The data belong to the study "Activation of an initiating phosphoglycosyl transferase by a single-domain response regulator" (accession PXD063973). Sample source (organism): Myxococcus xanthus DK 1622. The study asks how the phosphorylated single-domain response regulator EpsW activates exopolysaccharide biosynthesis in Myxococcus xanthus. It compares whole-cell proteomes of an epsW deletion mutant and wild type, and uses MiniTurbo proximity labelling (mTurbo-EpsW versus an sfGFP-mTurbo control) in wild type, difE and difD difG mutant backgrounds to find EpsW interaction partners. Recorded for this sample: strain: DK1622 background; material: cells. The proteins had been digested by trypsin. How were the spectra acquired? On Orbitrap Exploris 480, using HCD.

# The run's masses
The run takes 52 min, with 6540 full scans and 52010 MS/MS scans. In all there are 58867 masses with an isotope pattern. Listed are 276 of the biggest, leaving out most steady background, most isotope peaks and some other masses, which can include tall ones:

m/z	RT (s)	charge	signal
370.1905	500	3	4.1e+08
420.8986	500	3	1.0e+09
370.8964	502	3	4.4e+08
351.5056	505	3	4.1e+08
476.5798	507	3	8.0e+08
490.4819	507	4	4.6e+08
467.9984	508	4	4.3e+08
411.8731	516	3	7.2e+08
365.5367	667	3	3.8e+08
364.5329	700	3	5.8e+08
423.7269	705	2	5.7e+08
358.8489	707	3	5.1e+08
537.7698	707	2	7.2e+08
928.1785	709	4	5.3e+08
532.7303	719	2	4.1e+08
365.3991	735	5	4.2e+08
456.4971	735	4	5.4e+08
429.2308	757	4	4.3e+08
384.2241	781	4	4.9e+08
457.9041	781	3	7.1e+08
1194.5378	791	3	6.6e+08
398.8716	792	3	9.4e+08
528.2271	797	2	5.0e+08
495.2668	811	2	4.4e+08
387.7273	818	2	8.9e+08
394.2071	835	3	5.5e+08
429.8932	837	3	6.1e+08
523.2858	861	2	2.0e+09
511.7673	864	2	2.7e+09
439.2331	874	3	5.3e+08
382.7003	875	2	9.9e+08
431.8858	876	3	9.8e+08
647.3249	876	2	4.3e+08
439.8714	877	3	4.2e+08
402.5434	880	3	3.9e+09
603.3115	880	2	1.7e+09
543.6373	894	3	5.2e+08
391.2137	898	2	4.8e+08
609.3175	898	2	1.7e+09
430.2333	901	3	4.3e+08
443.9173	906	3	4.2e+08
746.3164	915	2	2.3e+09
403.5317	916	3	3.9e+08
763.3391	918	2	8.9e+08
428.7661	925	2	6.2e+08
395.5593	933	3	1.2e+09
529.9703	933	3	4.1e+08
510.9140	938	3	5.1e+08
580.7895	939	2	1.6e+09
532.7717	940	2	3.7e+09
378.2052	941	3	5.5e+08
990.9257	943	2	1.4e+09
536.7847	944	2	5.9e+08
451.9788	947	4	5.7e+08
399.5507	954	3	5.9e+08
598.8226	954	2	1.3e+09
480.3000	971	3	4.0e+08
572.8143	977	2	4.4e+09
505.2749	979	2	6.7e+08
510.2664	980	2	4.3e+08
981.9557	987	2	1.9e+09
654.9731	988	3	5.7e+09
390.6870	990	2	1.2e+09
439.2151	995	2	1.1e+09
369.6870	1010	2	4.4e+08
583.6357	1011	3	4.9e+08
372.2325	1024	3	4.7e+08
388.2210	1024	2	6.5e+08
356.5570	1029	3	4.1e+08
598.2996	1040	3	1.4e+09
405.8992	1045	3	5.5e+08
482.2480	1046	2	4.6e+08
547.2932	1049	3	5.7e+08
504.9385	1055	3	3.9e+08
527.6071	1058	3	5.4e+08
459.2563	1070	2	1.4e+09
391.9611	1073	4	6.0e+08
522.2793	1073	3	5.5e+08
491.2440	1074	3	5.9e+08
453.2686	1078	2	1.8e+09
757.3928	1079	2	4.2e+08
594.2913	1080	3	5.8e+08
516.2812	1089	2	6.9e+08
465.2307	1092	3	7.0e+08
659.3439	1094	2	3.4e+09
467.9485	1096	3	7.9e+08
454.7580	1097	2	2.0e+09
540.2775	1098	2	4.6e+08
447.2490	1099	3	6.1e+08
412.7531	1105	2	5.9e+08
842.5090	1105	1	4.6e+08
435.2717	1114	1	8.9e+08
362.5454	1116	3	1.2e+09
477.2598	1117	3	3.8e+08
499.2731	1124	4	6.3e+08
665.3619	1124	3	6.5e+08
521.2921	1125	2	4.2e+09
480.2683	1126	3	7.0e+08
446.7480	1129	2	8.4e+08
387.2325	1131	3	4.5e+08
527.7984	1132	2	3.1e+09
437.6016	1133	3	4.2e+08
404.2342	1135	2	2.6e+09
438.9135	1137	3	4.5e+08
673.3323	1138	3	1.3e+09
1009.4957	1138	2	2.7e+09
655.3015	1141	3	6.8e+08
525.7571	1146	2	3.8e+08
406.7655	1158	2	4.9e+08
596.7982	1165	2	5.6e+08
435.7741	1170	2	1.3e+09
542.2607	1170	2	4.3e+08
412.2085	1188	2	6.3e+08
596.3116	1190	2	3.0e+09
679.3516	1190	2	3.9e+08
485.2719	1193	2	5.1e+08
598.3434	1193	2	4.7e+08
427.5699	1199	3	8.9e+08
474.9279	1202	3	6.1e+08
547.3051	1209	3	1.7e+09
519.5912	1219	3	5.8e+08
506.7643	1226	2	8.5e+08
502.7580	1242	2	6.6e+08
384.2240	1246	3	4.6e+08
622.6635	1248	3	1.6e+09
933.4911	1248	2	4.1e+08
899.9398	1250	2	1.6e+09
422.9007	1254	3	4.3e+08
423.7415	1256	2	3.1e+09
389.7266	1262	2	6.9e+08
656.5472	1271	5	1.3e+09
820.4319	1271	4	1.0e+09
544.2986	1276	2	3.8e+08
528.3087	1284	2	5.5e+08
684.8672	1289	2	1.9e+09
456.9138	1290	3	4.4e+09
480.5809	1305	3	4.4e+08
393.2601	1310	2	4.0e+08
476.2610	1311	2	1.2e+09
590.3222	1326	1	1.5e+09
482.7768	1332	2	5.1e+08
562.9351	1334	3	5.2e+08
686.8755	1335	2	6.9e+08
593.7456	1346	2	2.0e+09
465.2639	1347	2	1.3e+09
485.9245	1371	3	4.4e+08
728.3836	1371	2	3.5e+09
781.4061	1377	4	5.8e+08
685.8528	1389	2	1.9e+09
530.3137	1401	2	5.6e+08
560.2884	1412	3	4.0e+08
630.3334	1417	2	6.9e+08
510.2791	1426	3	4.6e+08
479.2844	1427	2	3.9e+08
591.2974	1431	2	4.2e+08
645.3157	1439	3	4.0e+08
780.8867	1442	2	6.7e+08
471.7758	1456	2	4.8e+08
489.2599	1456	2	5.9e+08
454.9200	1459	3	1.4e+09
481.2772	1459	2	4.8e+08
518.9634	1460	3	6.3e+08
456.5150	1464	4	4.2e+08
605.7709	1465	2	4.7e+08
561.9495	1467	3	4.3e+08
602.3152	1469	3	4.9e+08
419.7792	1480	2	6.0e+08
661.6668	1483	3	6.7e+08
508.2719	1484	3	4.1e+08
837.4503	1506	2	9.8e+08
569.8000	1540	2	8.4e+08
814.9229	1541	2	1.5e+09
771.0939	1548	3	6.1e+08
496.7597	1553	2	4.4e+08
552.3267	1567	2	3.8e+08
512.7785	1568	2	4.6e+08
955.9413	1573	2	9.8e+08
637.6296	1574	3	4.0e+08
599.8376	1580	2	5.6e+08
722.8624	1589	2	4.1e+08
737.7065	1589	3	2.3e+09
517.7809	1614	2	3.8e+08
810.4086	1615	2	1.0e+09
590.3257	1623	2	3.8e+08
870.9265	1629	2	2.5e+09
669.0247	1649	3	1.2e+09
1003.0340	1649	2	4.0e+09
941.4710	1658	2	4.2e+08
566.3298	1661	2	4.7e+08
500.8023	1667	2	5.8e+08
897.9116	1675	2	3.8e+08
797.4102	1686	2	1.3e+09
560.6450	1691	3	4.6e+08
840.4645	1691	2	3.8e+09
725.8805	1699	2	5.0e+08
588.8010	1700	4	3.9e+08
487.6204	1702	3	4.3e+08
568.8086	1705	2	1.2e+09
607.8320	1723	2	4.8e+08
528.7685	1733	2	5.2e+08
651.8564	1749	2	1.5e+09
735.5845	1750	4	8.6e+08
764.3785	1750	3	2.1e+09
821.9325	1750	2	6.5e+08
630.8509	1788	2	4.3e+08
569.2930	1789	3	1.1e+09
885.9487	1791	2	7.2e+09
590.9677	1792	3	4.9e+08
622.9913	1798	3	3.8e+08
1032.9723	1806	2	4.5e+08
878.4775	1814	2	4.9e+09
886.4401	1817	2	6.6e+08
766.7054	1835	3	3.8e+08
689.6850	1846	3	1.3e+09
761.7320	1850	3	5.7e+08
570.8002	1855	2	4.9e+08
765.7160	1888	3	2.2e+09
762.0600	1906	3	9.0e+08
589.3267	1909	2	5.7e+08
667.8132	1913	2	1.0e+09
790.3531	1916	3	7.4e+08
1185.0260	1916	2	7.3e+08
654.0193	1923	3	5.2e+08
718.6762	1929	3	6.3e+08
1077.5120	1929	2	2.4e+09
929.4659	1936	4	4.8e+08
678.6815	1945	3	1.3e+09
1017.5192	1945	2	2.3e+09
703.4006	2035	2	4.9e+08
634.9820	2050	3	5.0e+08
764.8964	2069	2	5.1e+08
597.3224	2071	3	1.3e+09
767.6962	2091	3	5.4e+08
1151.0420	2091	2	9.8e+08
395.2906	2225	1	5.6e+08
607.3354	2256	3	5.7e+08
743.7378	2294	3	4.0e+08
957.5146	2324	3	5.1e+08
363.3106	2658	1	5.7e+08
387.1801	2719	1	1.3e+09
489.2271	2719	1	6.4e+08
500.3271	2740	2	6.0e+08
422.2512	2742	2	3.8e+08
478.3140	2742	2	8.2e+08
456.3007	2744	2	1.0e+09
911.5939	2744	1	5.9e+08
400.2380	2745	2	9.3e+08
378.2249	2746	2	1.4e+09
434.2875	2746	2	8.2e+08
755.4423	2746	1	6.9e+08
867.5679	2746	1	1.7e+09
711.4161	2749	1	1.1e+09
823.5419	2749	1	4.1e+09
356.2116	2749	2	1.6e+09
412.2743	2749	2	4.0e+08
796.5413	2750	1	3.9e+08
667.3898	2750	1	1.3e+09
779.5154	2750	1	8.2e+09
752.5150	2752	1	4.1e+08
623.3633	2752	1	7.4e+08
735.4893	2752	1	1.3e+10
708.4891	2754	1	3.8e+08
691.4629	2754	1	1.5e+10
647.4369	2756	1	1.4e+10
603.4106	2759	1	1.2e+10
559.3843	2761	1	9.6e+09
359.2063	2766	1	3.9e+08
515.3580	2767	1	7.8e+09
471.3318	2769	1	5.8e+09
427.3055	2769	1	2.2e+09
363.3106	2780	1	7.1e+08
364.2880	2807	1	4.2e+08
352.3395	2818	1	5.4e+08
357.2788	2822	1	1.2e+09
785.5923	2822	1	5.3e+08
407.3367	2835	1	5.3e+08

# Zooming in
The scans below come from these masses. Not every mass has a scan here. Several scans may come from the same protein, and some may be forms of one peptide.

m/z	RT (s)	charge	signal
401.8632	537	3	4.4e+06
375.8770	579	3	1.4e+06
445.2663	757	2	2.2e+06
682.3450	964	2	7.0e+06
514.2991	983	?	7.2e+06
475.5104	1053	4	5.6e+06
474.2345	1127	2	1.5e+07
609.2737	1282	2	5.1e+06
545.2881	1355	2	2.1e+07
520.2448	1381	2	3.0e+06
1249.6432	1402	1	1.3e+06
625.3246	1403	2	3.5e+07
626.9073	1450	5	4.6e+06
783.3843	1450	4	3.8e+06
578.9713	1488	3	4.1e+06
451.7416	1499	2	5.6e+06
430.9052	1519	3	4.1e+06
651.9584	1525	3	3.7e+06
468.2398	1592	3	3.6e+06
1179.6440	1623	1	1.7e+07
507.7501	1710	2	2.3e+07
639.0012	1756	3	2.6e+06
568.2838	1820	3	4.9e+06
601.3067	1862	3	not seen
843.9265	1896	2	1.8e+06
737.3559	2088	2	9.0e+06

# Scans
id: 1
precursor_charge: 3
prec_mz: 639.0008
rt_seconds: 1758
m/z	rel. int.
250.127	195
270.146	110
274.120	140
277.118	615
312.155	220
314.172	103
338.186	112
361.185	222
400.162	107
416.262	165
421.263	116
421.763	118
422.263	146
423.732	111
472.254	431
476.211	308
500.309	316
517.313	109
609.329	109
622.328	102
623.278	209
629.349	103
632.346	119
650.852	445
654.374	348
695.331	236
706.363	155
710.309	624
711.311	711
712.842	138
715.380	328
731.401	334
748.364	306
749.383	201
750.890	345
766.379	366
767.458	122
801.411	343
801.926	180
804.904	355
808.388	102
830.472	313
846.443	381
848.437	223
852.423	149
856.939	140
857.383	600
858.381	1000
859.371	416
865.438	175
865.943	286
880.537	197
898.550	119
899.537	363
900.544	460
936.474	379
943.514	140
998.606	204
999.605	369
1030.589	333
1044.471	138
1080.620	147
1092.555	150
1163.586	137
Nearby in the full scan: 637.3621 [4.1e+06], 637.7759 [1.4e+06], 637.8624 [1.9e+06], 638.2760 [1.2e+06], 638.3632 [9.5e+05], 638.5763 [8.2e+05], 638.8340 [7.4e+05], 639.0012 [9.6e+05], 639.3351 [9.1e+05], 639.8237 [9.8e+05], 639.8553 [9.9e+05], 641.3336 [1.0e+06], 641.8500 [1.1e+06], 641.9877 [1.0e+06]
Ion assignments: 416.262 [y3 +QLR], 517.313 [y4 +T], 654.374 [y5 +H], 767.458 [y6 +L], 880.537 [y7 +L], 1080.620 [y9 +AE], 650.852 [y11++ +GY], 715.380 [y12++ +E], 750.890 [y13++ +A], 801.411 [y14++ +T], 865.943 [y15++ +E], 314.172 [b3 +ALE], 706.363 [y12-H2O++], 856.939 [y15-H2O++]
Putative peptide: ALETAEGYAELLHTQLR (high)
Source protein: Methionine synthase (metH, Q1DAW7)

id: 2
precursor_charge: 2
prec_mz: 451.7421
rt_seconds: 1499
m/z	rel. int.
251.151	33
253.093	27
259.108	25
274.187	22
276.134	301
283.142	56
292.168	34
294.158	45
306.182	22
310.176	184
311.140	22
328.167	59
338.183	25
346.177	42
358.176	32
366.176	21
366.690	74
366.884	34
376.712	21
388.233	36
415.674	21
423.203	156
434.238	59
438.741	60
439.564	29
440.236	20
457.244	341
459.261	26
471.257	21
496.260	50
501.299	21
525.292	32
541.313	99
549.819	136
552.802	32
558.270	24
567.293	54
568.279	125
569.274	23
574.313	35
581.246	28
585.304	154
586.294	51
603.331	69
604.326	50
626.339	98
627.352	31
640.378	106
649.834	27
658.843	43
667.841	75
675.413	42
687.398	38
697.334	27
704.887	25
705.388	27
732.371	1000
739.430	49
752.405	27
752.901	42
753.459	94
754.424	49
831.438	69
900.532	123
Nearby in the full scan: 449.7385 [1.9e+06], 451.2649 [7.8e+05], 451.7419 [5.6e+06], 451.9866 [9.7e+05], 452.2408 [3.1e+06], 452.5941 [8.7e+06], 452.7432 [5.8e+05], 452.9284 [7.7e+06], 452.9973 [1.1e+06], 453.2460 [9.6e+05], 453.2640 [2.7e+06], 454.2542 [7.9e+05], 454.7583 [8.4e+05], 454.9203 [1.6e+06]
Ion assignments: 310.176 [y2 +YK], 457.244 [y3 +F], 585.304 [y4 +Q], 732.371 [y5 +F], 366.690 [y5++], 831.438 [y6 +V], 292.168 [y2-H2O], 567.293 [y4-H2O], 568.279 [y4-NH3], 358.176 [y5-NH3++], 276.134 [FQ internal], 283.142 [FY-CO internal], 311.140 [FY internal], 423.203 [FQF internal]
Putative peptide: AVFQFYK (high)
Source protein: Methionine synthase (metH, Q1DAW7)
Probably mixed in: NSVGLETLDHLTHNVR, 4+, precursor 451.99. Ions: 274.187 [y2], 388.233 [y3], 471.257 [b5], 525.292 [y4], 626.339 [y5]

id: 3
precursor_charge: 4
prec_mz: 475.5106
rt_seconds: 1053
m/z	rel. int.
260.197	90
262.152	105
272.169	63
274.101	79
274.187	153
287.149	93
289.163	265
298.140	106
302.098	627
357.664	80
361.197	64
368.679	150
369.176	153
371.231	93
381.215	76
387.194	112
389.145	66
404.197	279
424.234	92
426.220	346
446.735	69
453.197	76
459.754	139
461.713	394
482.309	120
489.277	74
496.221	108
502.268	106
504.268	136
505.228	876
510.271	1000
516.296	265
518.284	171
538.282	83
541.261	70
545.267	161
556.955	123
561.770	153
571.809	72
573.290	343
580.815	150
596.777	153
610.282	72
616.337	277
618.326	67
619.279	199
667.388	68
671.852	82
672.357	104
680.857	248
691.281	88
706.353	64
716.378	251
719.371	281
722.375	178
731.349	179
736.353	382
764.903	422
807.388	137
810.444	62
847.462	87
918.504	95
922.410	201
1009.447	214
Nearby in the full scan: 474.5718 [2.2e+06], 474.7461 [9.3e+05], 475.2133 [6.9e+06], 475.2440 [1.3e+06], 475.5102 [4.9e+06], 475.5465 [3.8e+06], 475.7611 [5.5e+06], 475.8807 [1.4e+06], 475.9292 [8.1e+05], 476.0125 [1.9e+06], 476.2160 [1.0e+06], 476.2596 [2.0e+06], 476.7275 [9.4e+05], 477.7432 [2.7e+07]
Ion assignments: 489.277 [y4], 618.326 [y5 +E], 719.371 [y6 +T], 847.462 [y7 +K], 424.234 [y7++], 918.504 [y8 +A], 459.754 [y8++], 516.296 [y9++ +L], 580.815 [y10++ +E], 616.337 [y11++ +A], 680.857 [y12++ +E], 716.378 [y13++ +A], 764.903 [y14++ +P], 510.271 [y14+++], 371.231 [b4], 571.809 [y10-H2O++], 671.852 [y12-H2O++], 298.140 [PAE internal], 369.176 [PAEA internal], 672.357 [y12-H2O++ M+1]
Putative peptide: VLGTPAEAELAKTEEGRK (high)
Source protein: Methionine synthase (metH, Q1DAW7)

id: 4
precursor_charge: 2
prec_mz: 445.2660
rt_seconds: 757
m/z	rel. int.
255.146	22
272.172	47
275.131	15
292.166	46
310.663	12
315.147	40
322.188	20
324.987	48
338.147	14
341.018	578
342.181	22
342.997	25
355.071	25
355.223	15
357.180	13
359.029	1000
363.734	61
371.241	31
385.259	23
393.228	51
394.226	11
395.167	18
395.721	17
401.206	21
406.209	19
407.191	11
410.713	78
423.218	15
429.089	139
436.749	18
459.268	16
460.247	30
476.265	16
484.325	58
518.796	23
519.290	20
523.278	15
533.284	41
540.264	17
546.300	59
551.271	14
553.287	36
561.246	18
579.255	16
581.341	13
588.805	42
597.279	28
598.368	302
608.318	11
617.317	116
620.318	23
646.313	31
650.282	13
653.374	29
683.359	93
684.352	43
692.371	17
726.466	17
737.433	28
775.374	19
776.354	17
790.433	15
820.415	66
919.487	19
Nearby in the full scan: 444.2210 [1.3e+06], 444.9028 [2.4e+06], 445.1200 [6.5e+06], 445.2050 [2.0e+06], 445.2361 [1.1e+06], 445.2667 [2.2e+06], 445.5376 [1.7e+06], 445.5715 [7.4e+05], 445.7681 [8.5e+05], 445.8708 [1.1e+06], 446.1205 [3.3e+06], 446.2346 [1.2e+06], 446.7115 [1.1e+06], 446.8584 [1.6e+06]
Ion assignments: 272.172 [y2 +PR], 371.241 [y3 +V], 484.325 [y4 +L], 598.368 [y5 +N], 726.466 [y6 +K], 363.734 [y6++], 292.166 [b2 +YK], 406.209 [b3 +N], 519.290 [b4 +L], 255.146 [y2-NH3], 581.341 [y5-NH3], 355.223 [y6-NH3++], 436.749 [prec-NH3++]
Putative peptide: YKNLVPR (high)
Source protein: succinate dehydrogenase (sdhA, Q1D6J1)
Probably mixed in: AEHGPSASGM(+15.99)AFR, 3+, precursor 445.20. Ions: 322.188 [y2], 338.147 [b3], 393.228 [y3], 395.167 [b4], 540.264 [y4], 579.255 [b6], 597.279 [y5]

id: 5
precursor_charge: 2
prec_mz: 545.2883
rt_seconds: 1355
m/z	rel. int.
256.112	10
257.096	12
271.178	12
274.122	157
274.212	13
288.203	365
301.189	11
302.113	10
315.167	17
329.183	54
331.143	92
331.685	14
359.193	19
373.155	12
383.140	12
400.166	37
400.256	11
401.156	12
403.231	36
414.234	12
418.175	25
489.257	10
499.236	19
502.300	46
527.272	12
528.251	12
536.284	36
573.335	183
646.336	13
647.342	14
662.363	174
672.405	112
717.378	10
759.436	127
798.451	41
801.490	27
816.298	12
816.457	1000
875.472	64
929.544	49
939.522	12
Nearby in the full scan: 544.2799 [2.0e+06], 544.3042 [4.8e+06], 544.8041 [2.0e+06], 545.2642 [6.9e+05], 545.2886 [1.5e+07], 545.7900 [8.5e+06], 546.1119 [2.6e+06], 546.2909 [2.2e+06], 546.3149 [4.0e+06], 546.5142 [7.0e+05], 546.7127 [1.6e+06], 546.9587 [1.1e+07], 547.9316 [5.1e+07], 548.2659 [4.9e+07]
Ion assignments: 288.203 [y2 +LR], 403.231 [y3 +D], 502.300 [y4 +V], 573.335 [y5 +A], 672.405 [y6 +V], 759.436 [y7 +S], 816.457 [y8 +G], 929.544 [y9 +I], 274.122 [b2 +C(+57.02)I], 331.143 [b3 +G], 418.175 [b4 +S], 271.178 [y2-NH3], 798.451 [y8-H2O], 256.112 [b2-H2O], 400.166 [b4-H2O], 499.236 [b5-H2O], 536.284 [prec-H2O++], 315.167 [GSVA internal]
Putative peptide: C(+57.02)IGSVAVDLR (high)
Source protein: succinate dehydrogenase (sdhA, Q1D6J1)

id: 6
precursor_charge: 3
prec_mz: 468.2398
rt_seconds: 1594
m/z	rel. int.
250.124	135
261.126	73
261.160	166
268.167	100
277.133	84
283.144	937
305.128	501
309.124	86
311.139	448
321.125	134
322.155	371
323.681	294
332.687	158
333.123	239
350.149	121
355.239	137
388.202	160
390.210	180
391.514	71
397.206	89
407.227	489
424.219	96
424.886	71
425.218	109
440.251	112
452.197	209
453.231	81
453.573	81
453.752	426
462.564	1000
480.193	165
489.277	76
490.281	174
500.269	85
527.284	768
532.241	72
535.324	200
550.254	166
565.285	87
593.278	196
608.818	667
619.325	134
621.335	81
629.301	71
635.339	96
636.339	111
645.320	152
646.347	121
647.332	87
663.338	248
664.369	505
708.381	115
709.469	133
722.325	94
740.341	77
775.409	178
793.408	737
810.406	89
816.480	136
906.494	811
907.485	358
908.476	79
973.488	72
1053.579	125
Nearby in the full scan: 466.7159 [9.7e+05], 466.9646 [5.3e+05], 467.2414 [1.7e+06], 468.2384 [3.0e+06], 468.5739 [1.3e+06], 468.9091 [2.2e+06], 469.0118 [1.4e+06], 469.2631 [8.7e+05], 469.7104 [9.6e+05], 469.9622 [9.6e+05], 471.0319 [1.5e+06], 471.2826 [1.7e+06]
Ion assignments: 407.227 [y3 +YPK], 535.324 [y4 +K], 268.167 [y4++], 664.369 [y5 +E], 332.687 [y5++], 793.408 [y6 +E], 397.206 [y6++], 906.494 [y7 +L], 453.752 [y7++], 1053.579 [y8 +F], 527.284 [y8++], 608.818 [y9++ +Y], 350.149 [b2 +WY], 390.210 [y3-NH3], 646.347 [y5-H2O], 647.332 [y5-NH3], 323.681 [y5-H2O++], 775.409 [y6-H2O], 388.202 [y6-H2O++], 322.155 [a2], 462.564 [prec-NH3+++], 261.160 [FL internal], 283.144 [YF-CO internal], 311.139 [YF internal], 500.269 [LEEK internal], 550.254 [EEKY internal]
Putative peptide: WYFLEEKYPK (high)
Source protein: succinate dehydrogenase (sdhA, Q1D6J1)

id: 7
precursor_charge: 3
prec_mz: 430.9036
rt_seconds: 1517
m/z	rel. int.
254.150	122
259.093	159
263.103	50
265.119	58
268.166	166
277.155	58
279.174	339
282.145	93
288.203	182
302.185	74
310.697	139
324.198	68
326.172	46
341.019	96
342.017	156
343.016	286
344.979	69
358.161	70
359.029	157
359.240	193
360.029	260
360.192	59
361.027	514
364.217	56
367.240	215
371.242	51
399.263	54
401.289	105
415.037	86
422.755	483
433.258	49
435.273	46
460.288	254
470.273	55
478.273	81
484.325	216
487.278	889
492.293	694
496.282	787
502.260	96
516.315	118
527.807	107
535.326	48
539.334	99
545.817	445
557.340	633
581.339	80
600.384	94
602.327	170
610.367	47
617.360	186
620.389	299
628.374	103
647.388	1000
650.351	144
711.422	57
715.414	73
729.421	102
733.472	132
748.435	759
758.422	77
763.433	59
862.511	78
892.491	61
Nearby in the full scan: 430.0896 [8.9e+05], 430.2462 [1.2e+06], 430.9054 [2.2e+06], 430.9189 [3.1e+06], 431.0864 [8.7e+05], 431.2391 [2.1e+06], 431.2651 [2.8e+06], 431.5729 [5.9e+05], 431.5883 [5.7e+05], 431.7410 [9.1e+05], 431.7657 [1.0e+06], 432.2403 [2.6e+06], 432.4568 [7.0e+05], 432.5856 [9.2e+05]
Ion assignments: 288.203 [y2 +LR], 435.273 [y3 +F], 492.293 [y4 +G], 620.389 [y5 +K], 310.697 [y5++], 733.472 [y6 +L], 367.240 [y6++], 862.511 [y7 +E], 496.282 [y8++ +E], 545.817 [y9++ +V], 581.339 [y10++ +A], 502.260 [b9++], 302.185 [y5-NH3++], 422.755 [y7-H2O++], 487.278 [y8-H2O++], 282.145 [b3-H2O], 358.161 [VEE internal]
Putative peptide: EAVEELKGFLR (fairly high)
Source protein: Methionine synthase (metH, Q1DAW7)
Probably mixed in: ATILYTAPTAIR, 3+, precursor 430.92. Ions: 359.240 [y3], 399.263 [b4], 460.288 [y4], 557.340 [y5], 628.374 [y6], 729.421 [y7], 892.491 [y8]

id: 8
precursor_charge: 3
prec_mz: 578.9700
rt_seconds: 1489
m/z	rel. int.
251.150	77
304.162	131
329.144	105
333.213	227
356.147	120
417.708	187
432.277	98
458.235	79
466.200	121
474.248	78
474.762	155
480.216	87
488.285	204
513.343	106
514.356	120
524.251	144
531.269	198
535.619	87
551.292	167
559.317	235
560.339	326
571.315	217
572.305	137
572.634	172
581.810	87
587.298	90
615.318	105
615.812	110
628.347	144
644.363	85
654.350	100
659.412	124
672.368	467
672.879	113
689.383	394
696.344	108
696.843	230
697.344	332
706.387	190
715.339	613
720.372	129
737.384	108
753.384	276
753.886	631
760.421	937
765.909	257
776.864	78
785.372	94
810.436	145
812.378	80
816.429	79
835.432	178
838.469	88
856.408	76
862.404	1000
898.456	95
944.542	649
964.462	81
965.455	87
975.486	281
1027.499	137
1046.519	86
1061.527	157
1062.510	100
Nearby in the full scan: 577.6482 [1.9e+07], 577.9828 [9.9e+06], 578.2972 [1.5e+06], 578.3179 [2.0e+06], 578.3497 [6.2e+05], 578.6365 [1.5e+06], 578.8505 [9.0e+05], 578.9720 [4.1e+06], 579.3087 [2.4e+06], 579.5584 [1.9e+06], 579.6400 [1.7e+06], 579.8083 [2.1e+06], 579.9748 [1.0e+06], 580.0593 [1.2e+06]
Ion assignments: 333.213 [y3 +SVK], 432.277 [y4 +V], 560.339 [y5 +Q], 689.383 [y6 +E], 760.421 [y7 +A], 810.436 [y15++], 715.339 [b7], 862.404 [b8 +F], 975.486 [b9 +L], 1046.519 [b10 +A], 329.144 [AEQ internal]
Putative peptide: DTLRGGDFLAEQVSVK (high)
Source protein: succinate dehydrogenase (sdhA, Q1D6J1)

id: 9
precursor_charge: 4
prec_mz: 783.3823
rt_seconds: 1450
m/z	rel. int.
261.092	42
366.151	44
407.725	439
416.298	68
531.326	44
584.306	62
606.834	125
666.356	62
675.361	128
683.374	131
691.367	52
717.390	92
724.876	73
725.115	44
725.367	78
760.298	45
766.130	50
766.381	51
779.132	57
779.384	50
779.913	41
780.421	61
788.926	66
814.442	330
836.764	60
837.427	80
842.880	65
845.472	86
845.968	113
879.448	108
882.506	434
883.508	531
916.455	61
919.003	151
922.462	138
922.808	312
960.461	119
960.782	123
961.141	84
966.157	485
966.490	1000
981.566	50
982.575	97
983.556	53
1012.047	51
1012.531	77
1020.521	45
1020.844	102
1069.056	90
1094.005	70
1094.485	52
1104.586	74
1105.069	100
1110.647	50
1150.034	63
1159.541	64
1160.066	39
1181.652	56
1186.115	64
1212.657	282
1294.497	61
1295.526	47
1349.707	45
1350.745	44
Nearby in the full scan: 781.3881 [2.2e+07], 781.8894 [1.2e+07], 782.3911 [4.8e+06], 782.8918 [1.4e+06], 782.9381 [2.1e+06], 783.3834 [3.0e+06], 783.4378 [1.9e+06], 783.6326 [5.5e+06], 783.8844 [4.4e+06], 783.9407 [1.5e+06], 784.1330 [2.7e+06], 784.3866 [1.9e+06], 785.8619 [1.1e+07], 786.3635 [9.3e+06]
Ion assignments: 416.298 [y3 +KLR], 531.326 [y4 +D], 717.390 [y6 +GE], 814.442 [y7 +P], 407.725 [y7++], 1212.657 [y11], 606.834 [y11++], 1349.707 [y12 +H], 675.361 [y12++], 788.926 [y14++ +QV], 845.472 [y15++ +I], 919.003 [y16++ +F], 1012.047 [y18++ +GE], 1069.056 [y19++ +N], 1104.586 [y20++ +A], 1186.115 [y21++ +Y], 836.764 [y22+++ +H], 879.448 [y24+++ +GA], 922.462 [y25+++ +E], 366.151 [b3 +AYM], 760.298 [b7], 666.356 [y12-H2O++], 779.913 [y14-H2O++], 780.421 [y14-NH3++], 1150.034 [b21-H2O++], 779.132 [prec-NH3++++], 261.092 [ME internal], 779.384 [prec-NH3++++ M+1], 845.968 [y15++ M+1]
Putative peptide: AYMEGAHYANGEFIQVHPTSIPGEDKLR (high)
Source protein: succinate dehydrogenase (sdhA, Q1D6J1)

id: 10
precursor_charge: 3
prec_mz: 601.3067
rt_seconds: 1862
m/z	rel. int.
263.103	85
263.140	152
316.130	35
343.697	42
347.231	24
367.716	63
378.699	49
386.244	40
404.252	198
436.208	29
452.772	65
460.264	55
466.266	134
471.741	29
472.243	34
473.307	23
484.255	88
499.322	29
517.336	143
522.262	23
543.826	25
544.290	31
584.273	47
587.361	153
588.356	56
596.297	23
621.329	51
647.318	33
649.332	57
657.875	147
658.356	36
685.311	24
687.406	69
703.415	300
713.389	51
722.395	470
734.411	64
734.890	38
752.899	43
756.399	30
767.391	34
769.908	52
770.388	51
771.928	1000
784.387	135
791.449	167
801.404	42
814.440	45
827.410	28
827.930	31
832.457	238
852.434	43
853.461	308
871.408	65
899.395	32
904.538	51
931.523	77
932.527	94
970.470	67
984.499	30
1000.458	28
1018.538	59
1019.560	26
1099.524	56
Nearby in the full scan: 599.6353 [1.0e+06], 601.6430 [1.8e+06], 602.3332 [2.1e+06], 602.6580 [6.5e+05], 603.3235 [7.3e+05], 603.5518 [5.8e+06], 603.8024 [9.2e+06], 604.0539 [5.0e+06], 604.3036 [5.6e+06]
Ion assignments: 347.231 [y3 +TVK], 404.252 [y4 +G], 517.336 [y5 +L], 703.415 [y6 +W], 832.457 [y7 +E], 1018.538 [y8 +W], 801.404 [y12++], 621.329 [b5], 784.387 [b6 +Y], 970.470 [b7 +W], 1099.524 [b8 +E], 386.244 [y4-H2O], 499.322 [y5-H2O], 343.697 [y6-NH3++], 814.440 [y7-H2O], 647.318 [y10-NH3++], 756.399 [a6], 584.273 [KYEY internal]
Putative peptide: VTKYEYWEWLGTVK (fairly high)
Source protein: succinate dehydrogenase (sdhA, Q1D6J1)

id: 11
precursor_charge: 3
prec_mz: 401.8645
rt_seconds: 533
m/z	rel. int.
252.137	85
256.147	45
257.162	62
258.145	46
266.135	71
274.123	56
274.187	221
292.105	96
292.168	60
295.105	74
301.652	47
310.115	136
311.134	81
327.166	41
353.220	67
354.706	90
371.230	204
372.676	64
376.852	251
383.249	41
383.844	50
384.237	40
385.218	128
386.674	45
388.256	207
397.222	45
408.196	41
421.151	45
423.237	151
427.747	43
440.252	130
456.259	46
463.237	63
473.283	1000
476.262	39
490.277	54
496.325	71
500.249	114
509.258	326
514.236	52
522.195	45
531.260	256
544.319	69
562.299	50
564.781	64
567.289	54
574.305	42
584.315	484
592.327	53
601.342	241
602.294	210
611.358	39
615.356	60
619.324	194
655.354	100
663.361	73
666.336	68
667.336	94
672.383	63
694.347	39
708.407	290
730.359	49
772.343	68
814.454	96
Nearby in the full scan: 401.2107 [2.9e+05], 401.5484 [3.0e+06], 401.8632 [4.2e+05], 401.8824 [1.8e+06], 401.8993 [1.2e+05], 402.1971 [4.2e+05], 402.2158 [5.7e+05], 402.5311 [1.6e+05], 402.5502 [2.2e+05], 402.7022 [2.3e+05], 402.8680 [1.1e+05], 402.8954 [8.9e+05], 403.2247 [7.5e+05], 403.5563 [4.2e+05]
Ion assignments: 496.325 [y4], 611.358 [y5 +D], 708.407 [y6 +P], 354.706 [y6++], 423.237 [y7++ +H], 509.258 [y9++ +GD], 500.249 [y9-H2O++], 564.781 [y10-H2O++]
Putative peptide: GEGDHPDIHVK (high)
Source protein: succinate dehydrogenase (sdhA, Q1D6J1)
Probably mixed in: KELC(+57.02)AQAQVR, 3+, precursor 401.55. Ions: 258.145 [b2], 274.187 [y2], 371.230 [b3], 473.283 [y4], 531.260 [b4], 601.342 [y5], 602.294 [b5], 672.383 [y6], 730.359 [b6]

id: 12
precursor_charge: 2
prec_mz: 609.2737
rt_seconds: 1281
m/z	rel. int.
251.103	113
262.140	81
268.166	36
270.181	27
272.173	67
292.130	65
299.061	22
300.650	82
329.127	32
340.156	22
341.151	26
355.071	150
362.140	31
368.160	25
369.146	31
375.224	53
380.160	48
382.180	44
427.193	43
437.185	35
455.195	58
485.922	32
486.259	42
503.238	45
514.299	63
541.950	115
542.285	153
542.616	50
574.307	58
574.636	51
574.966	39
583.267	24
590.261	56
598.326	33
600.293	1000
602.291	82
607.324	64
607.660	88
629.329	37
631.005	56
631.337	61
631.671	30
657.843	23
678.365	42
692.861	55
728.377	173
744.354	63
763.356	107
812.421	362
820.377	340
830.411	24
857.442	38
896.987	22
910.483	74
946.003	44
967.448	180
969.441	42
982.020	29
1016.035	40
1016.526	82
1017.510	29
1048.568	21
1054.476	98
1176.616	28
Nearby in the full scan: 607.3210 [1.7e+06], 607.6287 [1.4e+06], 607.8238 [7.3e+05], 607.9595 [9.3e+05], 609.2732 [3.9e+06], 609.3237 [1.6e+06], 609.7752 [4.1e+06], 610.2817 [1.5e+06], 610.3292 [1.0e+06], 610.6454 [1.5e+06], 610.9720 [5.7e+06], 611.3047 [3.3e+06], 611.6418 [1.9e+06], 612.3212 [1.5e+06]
Ion assignments: 272.173 [y2 +PR], 503.238 [y4 +AC(+57.02)], 600.293 [y5 +P], 300.650 [y5++], 763.356 [y6 +Y], 382.180 [y6++], 820.377 [y7 +G], 967.448 [y8 +F], 1054.476 [y9 +S], 251.103 [b2 +YS], 455.195 [b4 +FG], 583.267 [y5-NH3], 380.160 [b3-H2O], 437.185 [b4-H2O], 292.130 [SFG internal], 329.127 [PAC(+57.02) internal], 368.160 [FGY internal]
Putative peptide: YSFGYPAC(+57.02)PR (high)
Source protein: Methionine synthase (metH, Q1DAW7)

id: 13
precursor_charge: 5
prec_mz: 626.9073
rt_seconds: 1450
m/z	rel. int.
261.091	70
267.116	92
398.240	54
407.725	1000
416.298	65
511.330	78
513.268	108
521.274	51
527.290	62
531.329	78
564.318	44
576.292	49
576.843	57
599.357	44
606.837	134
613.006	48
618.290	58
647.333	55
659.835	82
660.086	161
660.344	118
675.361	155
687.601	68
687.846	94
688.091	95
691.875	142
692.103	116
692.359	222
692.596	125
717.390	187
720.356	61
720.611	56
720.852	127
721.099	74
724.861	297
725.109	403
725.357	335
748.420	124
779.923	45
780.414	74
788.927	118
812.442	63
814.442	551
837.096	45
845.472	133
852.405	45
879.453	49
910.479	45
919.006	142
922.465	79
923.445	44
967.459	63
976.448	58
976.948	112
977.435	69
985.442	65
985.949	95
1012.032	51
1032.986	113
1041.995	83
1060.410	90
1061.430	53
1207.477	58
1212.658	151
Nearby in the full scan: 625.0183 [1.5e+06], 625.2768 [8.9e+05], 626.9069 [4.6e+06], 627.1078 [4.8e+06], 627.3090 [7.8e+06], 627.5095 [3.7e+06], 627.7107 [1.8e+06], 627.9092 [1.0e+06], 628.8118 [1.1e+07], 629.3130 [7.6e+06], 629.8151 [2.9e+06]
The same neutral mass as scan 9, in a different charge state and at about the same time. The peaks in common include that scan's y11++, y12++, y14++, y15++, y16++, y18++, y24+++ and y25+++.
Ion assignments: 416.298 [y3 +KLR], 531.329 [y4 +D], 717.390 [y6 +GE], 814.442 [y7 +P], 407.725 [y7++], 1212.658 [y11], 606.837 [y11++], 675.361 [y12++ +H], 788.927 [y14++ +QV], 845.472 [y15++ +I], 919.006 [y16++ +F], 613.006 [y16+++], 1012.032 [y18++ +GE], 879.453 [y24+++], 922.465 [y25+++ +E], 779.923 [y14-H2O++], 780.414 [y14-NH3++], 910.479 [y16-NH3++], 261.091 [ME internal]
Putative peptide: AYMEGAHYANGEFIQVHPTSIPGEDKLR (fairly high)
Source protein: succinate dehydrogenase (sdhA, Q1D6J1)

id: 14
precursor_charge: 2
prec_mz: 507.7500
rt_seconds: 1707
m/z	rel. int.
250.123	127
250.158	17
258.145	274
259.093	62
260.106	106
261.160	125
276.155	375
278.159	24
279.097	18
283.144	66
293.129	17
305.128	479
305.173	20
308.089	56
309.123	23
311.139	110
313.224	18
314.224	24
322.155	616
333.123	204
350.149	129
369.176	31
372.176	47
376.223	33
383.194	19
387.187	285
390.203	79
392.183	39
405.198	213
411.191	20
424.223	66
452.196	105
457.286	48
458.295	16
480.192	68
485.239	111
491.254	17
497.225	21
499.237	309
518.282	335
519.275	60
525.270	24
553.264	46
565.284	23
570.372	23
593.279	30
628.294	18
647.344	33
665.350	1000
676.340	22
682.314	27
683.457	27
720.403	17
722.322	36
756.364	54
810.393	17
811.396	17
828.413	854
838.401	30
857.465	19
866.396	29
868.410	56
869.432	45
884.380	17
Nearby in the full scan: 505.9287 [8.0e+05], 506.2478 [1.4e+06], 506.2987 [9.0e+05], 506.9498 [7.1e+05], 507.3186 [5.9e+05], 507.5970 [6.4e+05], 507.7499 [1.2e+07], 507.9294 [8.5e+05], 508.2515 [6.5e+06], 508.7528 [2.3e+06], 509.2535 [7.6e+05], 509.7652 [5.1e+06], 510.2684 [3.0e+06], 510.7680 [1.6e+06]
Compared with scan 6, this peptide measures about 388.21 Da lighter. The peaks in common include that scan's b2. Moved by the same mass: scan 6's y5 to 276.155 (y2 here), y6 to 405.198 (y3 here), y7 to 518.282 (y4 here).
Ion assignments: 276.155 [y2 +EK], 405.198 [y3 +E], 518.282 [y4 +L], 665.350 [y5 +F], 828.413 [y6 +Y], 350.149 [b2 +WY], 258.145 [y2-H2O], 387.187 [y3-H2O], 647.344 [y5-H2O], 322.155 [a2], 499.237 [prec-NH3++], 259.093 [EE internal], 261.160 [FL internal], 283.144 [YF-CO internal], 311.139 [YF internal], 372.176 [LEE internal], 390.203 [FLE internal], 424.223 [YFL internal], 553.264 [YFLE internal]
Putative peptide: WYFLEEK (high)
Source protein: succinate dehydrogenase (sdhA, Q1D6J1)

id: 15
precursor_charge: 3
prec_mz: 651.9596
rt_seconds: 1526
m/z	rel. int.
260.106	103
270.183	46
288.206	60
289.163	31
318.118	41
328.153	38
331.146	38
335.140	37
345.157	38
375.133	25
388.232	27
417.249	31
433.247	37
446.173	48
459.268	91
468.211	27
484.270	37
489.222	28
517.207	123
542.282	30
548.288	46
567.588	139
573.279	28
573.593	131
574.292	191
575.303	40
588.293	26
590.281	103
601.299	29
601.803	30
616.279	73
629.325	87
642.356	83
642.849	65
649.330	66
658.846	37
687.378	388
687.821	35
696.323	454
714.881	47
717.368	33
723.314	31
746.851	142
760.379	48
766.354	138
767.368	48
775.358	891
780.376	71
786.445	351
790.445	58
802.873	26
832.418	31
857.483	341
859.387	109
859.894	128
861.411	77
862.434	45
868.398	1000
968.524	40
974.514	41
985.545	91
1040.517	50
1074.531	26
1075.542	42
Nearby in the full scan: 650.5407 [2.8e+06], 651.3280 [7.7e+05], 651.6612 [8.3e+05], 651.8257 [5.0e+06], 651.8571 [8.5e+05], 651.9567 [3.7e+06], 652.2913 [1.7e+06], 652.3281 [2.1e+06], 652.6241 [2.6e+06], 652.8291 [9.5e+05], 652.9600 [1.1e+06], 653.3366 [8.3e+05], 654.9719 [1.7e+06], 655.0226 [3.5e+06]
Ion assignments: 417.249 [y3 +LER], 548.288 [y4 +M], 649.330 [y5 +T], 780.376 [y6 +M], 590.281 [y9++ +RQD], 696.323 [y11++ +PD], 746.851 [y12++ +T], 775.358 [y13++ +G], 868.398 [y14++ +W], 687.821 [y11-NH3++], 766.354 [y13-H2O++], 859.387 [y14-H2O++], 859.894 [y14-NH3++], 345.157 [WGT internal], 375.133 [QDM internal]
Putative peptide: SMWGTPDRQDMTMLER (high)
Source protein: Methionine synthase (metH, Q1DAW7)

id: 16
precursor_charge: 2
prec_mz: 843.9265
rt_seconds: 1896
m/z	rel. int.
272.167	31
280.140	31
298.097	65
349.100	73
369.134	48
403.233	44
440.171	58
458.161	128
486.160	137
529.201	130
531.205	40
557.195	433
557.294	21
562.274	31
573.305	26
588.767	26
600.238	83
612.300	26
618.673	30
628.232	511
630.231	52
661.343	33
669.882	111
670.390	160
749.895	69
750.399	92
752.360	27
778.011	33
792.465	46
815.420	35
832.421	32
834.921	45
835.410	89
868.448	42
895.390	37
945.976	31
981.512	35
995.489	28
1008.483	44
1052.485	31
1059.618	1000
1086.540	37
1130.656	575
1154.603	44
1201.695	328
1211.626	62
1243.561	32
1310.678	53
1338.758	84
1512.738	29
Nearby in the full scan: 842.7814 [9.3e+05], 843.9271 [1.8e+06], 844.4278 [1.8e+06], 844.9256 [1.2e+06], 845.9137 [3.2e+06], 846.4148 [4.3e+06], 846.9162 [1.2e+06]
Ion assignments: 403.233 [y3 +LDR], 792.465 [y6 +IYL], 1059.618 [y9 +PGI], 1130.656 [y10 +A], 1201.695 [y11 +A], 1338.758 [y12 +H], 669.882 [y12++], 749.895 [y13++ +C(+57.02)], 815.420 [y14++ +M], 349.100 [b3 +GMC(+57.02)], 486.160 [b4 +H], 557.195 [b5 +A], 628.232 [b6 +A], 895.390 [b9 +PGI], 1008.483 [b10 +I], 1512.738 [b14], 529.201 [a5], 600.238 [a6], 834.921 [prec-H2O++], 835.410 [prec-NH3++], 280.140 [HAA internal], 298.097 [C(+57.02)H internal], 369.134 [C(+57.02)HA internal], 440.171 [C(+57.02)HAA internal], 670.390 [y12++ M+1], 750.399 [y13++ M+1]
Putative peptide: GMC(+57.02)HAAPGIIYLLDR (high)
Source protein: succinate dehydrogenase (sdhA, Q1D6J1)
Probably mixed in: SHGIELDNKEVVTELSSLGYDVK, 3+, precursor 844.76. Ions: 752.360 [b7], 868.448 [y8], 1211.626 [y11], 1310.678 [y12]

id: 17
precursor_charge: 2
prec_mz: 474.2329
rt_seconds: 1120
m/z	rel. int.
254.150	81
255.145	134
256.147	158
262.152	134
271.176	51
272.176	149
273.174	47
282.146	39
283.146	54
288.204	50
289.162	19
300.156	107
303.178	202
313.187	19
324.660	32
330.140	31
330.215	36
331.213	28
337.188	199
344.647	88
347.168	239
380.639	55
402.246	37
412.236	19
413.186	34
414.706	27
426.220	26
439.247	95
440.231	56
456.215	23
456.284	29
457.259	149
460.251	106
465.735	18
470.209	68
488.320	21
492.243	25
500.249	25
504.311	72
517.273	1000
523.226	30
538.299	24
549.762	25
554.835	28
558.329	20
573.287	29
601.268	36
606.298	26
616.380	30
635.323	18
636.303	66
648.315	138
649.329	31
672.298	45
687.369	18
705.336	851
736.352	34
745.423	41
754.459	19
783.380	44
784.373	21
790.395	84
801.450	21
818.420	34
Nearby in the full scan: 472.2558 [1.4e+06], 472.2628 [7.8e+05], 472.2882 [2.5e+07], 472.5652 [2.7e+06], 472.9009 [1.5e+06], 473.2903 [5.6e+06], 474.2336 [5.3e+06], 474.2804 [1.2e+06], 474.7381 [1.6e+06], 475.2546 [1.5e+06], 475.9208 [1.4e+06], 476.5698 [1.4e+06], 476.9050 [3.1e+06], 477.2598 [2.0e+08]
Ion assignments: 347.168 [y3 +N(+0.98)GR], 460.251 [y4 +I], 517.273 [y5 +G], 648.315 [y6 +M], 324.660 [y6++], 705.336 [y7 +G], 818.420 [y8 +L], 300.156 [b3 +ELG], 330.140 [y3-NH3], 500.249 [y5-NH3], 282.146 [b3-H2O], 413.186 [b4-H2O], 470.209 [b5-H2O]
Putative peptide: ELGMGIN(+0.98)GR (fairly high)
Source protein: succinate dehydrogenase (sdhA, Q1D6J1)

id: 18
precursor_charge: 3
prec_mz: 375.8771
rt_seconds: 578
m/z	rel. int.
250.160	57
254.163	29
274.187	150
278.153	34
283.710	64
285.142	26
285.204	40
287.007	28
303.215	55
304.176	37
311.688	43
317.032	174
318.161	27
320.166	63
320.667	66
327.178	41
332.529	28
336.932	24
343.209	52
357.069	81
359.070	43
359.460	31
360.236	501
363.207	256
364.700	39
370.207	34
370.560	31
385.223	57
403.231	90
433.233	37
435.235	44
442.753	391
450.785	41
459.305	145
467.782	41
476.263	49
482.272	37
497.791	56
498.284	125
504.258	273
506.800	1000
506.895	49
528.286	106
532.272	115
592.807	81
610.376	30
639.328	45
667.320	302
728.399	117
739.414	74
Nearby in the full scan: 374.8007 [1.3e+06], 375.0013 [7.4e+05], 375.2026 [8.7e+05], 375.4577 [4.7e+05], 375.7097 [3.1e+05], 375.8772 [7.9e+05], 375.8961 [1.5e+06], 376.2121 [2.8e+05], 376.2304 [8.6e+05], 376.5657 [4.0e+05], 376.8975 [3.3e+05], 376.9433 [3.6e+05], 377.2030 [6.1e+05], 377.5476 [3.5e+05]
Ion assignments: 303.215 [y2 +KR], 360.236 [y3 +G], 459.305 [y4 +V], 311.688 [y5++ +Y], 304.176 [b2 +FR], 504.258 [b4 +AE], 667.320 [b5 +Y], 476.263 [b8++ +VGK], 285.204 [y2-H2O], 343.209 [y3-NH3], 639.328 [a5]
Putative peptide: FRAEYVGKR (high)
Source protein: Methionine synthase (metH, Q1DAW7)

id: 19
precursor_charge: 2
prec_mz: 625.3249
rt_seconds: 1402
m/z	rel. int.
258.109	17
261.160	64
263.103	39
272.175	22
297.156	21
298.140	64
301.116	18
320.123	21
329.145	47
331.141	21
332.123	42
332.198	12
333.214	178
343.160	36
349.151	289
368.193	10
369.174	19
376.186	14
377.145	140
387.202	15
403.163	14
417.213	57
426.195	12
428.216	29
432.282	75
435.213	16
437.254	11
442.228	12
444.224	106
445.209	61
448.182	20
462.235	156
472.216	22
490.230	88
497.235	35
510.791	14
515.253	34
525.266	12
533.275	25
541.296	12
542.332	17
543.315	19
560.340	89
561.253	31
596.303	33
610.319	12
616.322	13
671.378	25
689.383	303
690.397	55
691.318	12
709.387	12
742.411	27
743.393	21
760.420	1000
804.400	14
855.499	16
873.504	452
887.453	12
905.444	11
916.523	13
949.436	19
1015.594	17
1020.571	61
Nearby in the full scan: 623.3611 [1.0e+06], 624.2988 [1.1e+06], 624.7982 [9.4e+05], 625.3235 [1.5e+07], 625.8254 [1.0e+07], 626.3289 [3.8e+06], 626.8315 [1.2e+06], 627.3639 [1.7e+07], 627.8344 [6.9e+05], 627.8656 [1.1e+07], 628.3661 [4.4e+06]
Relative to scan 8, the neutral mass is about 485.25 Da lighter. The peaks in common include that scan's y3, y4, y5, y6 and y7. Moved by the same mass: that scan's b8 to 377.145 (b4 here), b9 to 490.230 (b5 here).
Ion assignments: 333.214 [y3 +SVK], 432.282 [y4 +V], 560.340 [y5 +Q], 689.383 [y6 +E], 760.420 [y7 +A], 873.504 [y8 +L], 437.254 [y8++], 1020.571 [y9 +F], 510.791 [y9++], 377.145 [b4], 490.230 [b5 +L], 542.332 [y5-H2O], 543.315 [y5-NH3], 671.378 [y6-H2O], 742.411 [y7-H2O], 743.393 [y7-NH3], 855.499 [y8-H2O], 472.216 [b5-H2O], 349.151 [a4], 462.235 [a5], 616.322 [prec-H2O++], 258.109 [EQ internal], 261.160 [FL internal], 263.103 [DF internal], 320.123 [GDF internal], 329.145 [AEQ internal], 332.198 [FLA internal], 376.186 [DFL internal], 428.216 [AEQV internal], 442.228 [LAEQ internal]
Putative peptide: GGDFLAEQVSVK (high)
Source protein: succinate dehydrogenase (sdhA, Q1D6J1)

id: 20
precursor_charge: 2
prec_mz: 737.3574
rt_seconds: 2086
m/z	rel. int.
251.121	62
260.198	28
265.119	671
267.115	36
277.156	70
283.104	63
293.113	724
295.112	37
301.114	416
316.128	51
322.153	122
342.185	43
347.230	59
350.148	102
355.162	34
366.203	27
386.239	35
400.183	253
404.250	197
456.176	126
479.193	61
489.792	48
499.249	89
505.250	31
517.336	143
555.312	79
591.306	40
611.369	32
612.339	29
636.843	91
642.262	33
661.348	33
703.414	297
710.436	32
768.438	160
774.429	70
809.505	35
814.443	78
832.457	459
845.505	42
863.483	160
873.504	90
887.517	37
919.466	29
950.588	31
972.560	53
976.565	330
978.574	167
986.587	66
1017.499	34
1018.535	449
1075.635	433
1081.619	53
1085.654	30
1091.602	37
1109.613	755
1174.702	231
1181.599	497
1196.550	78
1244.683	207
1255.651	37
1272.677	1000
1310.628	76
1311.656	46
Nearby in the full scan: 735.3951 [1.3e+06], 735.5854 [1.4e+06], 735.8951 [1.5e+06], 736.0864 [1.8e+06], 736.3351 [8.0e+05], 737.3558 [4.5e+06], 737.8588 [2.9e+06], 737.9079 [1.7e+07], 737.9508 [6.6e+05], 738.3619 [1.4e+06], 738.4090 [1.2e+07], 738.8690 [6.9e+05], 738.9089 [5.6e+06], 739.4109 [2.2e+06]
Compared with scan 10, this peptide measures about 328.20 Da lighter. Shared peaks include that scan's y3, y4, y5, y6, y7 and y8. Moved by the same mass: scan 10's b7 to 642.262 (b4 here).
Ion assignments: 347.230 [y3 +TVK], 404.250 [y4 +G], 517.336 [y5 +L], 703.414 [y6 +W], 832.457 [y7 +E], 1018.535 [y8 +W], 1181.599 [y9 +Y], 591.306 [y9++], 293.113 [b2 +YE], 456.176 [b3 +Y], 642.262 [b4 +W], 386.239 [y4-H2O], 814.443 [y7-H2O], 265.119 [a2], 479.193 [EYW internal]
Putative peptide: YEYWEWLGTVK (high)
Source protein: succinate dehydrogenase (sdhA, Q1D6J1)

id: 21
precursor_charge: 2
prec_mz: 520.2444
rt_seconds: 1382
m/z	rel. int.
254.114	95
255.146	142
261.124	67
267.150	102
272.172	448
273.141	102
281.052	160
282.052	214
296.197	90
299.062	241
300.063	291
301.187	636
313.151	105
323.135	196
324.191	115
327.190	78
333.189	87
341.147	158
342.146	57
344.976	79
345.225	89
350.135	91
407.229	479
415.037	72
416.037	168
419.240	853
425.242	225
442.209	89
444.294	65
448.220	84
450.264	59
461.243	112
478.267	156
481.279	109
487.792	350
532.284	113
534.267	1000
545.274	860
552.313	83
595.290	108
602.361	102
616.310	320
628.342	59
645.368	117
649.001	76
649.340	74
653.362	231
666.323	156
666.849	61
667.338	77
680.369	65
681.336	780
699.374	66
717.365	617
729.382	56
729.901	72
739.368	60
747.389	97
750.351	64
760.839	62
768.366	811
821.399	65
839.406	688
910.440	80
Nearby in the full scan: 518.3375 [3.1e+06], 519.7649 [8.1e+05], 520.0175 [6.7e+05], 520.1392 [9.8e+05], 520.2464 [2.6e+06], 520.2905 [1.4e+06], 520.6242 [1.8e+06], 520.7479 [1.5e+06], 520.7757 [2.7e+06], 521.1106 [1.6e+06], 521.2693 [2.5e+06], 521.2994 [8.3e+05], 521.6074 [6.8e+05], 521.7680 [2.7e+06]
Ion assignments: 272.172 [y2 +PR], 419.240 [y3 +F], 534.267 [y4 +D], 681.336 [y5 +F], 768.366 [y6 +S], 839.406 [y7 +A], 910.440 [y8 +A], 255.146 [y2-NH3], 750.351 [y6-H2O], 821.399 [y7-H2O], 254.114 [b3-H2O], 341.147 [b4-H2O], 350.135 [SFD internal]
Putative peptide: EAASFDFPR (high)
Source protein: Methionine synthase (metH, Q1DAW7)

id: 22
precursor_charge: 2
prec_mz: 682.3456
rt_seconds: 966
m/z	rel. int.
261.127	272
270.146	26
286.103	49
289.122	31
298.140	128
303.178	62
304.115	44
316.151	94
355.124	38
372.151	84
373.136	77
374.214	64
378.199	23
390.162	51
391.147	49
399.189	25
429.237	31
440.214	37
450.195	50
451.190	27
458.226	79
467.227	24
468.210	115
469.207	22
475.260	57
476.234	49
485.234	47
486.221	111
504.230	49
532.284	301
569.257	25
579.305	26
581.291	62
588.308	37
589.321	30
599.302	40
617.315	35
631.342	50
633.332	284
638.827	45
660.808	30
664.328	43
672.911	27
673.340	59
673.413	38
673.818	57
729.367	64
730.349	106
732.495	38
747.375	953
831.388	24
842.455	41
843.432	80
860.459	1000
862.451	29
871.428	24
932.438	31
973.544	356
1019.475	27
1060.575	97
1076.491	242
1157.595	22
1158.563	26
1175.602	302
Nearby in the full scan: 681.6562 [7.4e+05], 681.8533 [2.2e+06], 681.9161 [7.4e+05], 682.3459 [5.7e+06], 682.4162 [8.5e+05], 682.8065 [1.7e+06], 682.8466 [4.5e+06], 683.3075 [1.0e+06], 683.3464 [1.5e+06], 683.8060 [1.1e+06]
Ion assignments: 303.178 [y3 +AGR], 374.214 [y4 +A], 475.260 [y5 +T], 532.284 [y6 +G], 633.332 [y7 +T], 747.375 [y8 +N], 860.459 [y9 +I], 973.544 [y10 +I], 1060.575 [y11 +S], 1175.602 [y12 +N(+0.98)], 588.308 [y12++], 638.827 [y13++ +T], 304.115 [b3 +STN(+0.98)], 391.147 [b4 +S], 504.230 [b5 +I], 617.315 [b6 +I], 729.367 [y8-H2O], 730.349 [y8-NH3], 842.455 [y9-H2O], 843.432 [y9-NH3], 1157.595 [y12-H2O], 579.305 [y12-H2O++], 286.103 [b3-H2O], 373.136 [b4-H2O], 486.221 [b5-H2O], 599.302 [b6-H2O], 476.234 [a5], 589.321 [a6], 673.340 [prec-H2O++], 298.140 [N(+0.98)SI-H2O internal], 316.151 [N(+0.98)SI internal], 429.237 [N(+0.98)SII internal]
Putative peptide: STN(+0.98)SIINTGTAAGR (high)
Source protein: succinate dehydrogenase (sdhA, Q1D6J1)

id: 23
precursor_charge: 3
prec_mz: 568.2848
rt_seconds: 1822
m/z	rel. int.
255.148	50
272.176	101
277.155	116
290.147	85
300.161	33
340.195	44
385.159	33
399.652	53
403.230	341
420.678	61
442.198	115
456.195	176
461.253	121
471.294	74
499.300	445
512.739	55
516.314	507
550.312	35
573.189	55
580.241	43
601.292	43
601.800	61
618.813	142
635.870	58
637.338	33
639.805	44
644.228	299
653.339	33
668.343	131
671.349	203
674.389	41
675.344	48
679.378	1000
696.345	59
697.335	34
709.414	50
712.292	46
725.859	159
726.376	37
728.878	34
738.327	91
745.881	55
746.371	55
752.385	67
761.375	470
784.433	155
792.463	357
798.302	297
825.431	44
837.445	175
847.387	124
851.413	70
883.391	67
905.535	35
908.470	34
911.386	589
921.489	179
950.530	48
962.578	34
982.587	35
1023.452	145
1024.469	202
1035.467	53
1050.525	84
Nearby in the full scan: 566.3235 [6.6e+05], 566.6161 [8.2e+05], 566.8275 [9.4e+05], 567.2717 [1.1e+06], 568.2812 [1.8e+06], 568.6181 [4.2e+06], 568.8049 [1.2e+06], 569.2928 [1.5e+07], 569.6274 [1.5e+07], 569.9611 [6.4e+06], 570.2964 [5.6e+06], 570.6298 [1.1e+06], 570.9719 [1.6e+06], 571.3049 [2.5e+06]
Relative to scan 16, this peptide measures about 15.99 Da heavier. The peaks in common include that scan's y3 and y6. Moved by the same mass: scan 16's b5 to 573.189, b6 to 644.228, b9 to 911.386, b10 to 1024.469.
Ion assignments: 290.147 [y2 +DR], 403.230 [y3 +L], 516.314 [y4 +L], 679.378 [y5 +Y], 340.195 [y5++], 792.463 [y6 +I], 905.535 [y7 +I], 962.578 [y8 +G], 573.189 [b5], 644.228 [b6 +A], 798.302 [b8 +PG], 399.652 [b8++], 911.386 [b9 +I], 456.195 [b9++], 1024.469 [b10 +I], 512.739 [b10++], 847.387 [b9-CH4SO], 883.391 [a9], 277.155 [IY internal]
Putative peptide: GM(+15.99)C(+57.02)HAAPGIIYLLDR (high)
Source protein: succinate dehydrogenase (sdhA, Q1D6J1)

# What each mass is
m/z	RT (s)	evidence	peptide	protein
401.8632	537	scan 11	GEGDHPDIHVK	sdhA
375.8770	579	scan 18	FRAEYVGKR	metH
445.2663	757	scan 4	YKNLVPR	sdhA
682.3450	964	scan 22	STN(+0.98)SIINTGTAAGR	sdhA
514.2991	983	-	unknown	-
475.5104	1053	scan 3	VLGTPAEAELAKTEEGRK	metH
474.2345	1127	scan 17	ELGMGIN(+0.98)GR	sdhA
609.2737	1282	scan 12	YSFGYPAC(+57.02)PR	metH
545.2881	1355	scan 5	C(+57.02)IGSVAVDLR	sdhA
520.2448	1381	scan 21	EAASFDFPR	metH
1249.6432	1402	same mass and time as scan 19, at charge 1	GGDFLAEQVSVK	sdhA
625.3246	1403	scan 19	GGDFLAEQVSVK	sdhA
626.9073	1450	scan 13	AYMEGAHYANGEFIQVHPTSIPGEDKLR	sdhA
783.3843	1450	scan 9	AYMEGAHYANGEFIQVHPTSIPGEDKLR	sdhA
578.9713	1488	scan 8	DTLRGGDFLAEQVSVK	sdhA
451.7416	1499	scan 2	AVFQFYK	metH
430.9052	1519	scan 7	EAVEELKGFLR	metH
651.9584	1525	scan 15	SMWGTPDRQDMTMLER	metH
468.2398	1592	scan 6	WYFLEEKYPK	sdhA
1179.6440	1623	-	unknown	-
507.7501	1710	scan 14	WYFLEEK	sdhA
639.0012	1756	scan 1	ALETAEGYAELLHTQLR	metH
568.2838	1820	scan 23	GM(+15.99)C(+57.02)HAAPGIIYLLDR	sdhA
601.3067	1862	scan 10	VTKYEYWEWLGTVK	sdhA
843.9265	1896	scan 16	GMC(+57.02)HAAPGIIYLLDR	sdhA
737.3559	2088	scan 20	YEYWEWLGTVK	sdhA

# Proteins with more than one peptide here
- Scans 1, 2, 3, 7, 12, 15, 18 and 21: 8 peptides of Methionine synthase (metH, Q1DAW7). These scans cover residues 921-938, 944-954, 962-968, 986-994 and 1053-1104 of its 1152 residues.
- Scans 4, 5, 6, 8, 9, 10, 11, 13, 14, 16, 17, 19, 20, 22 and 23: 13 peptides of succinate dehydrogenase (sdhA, Q1D6J1). These scans cover residues 59-100, 154-167, 173-182, 208-249, 283-299 and 312-320 of its 626 residues.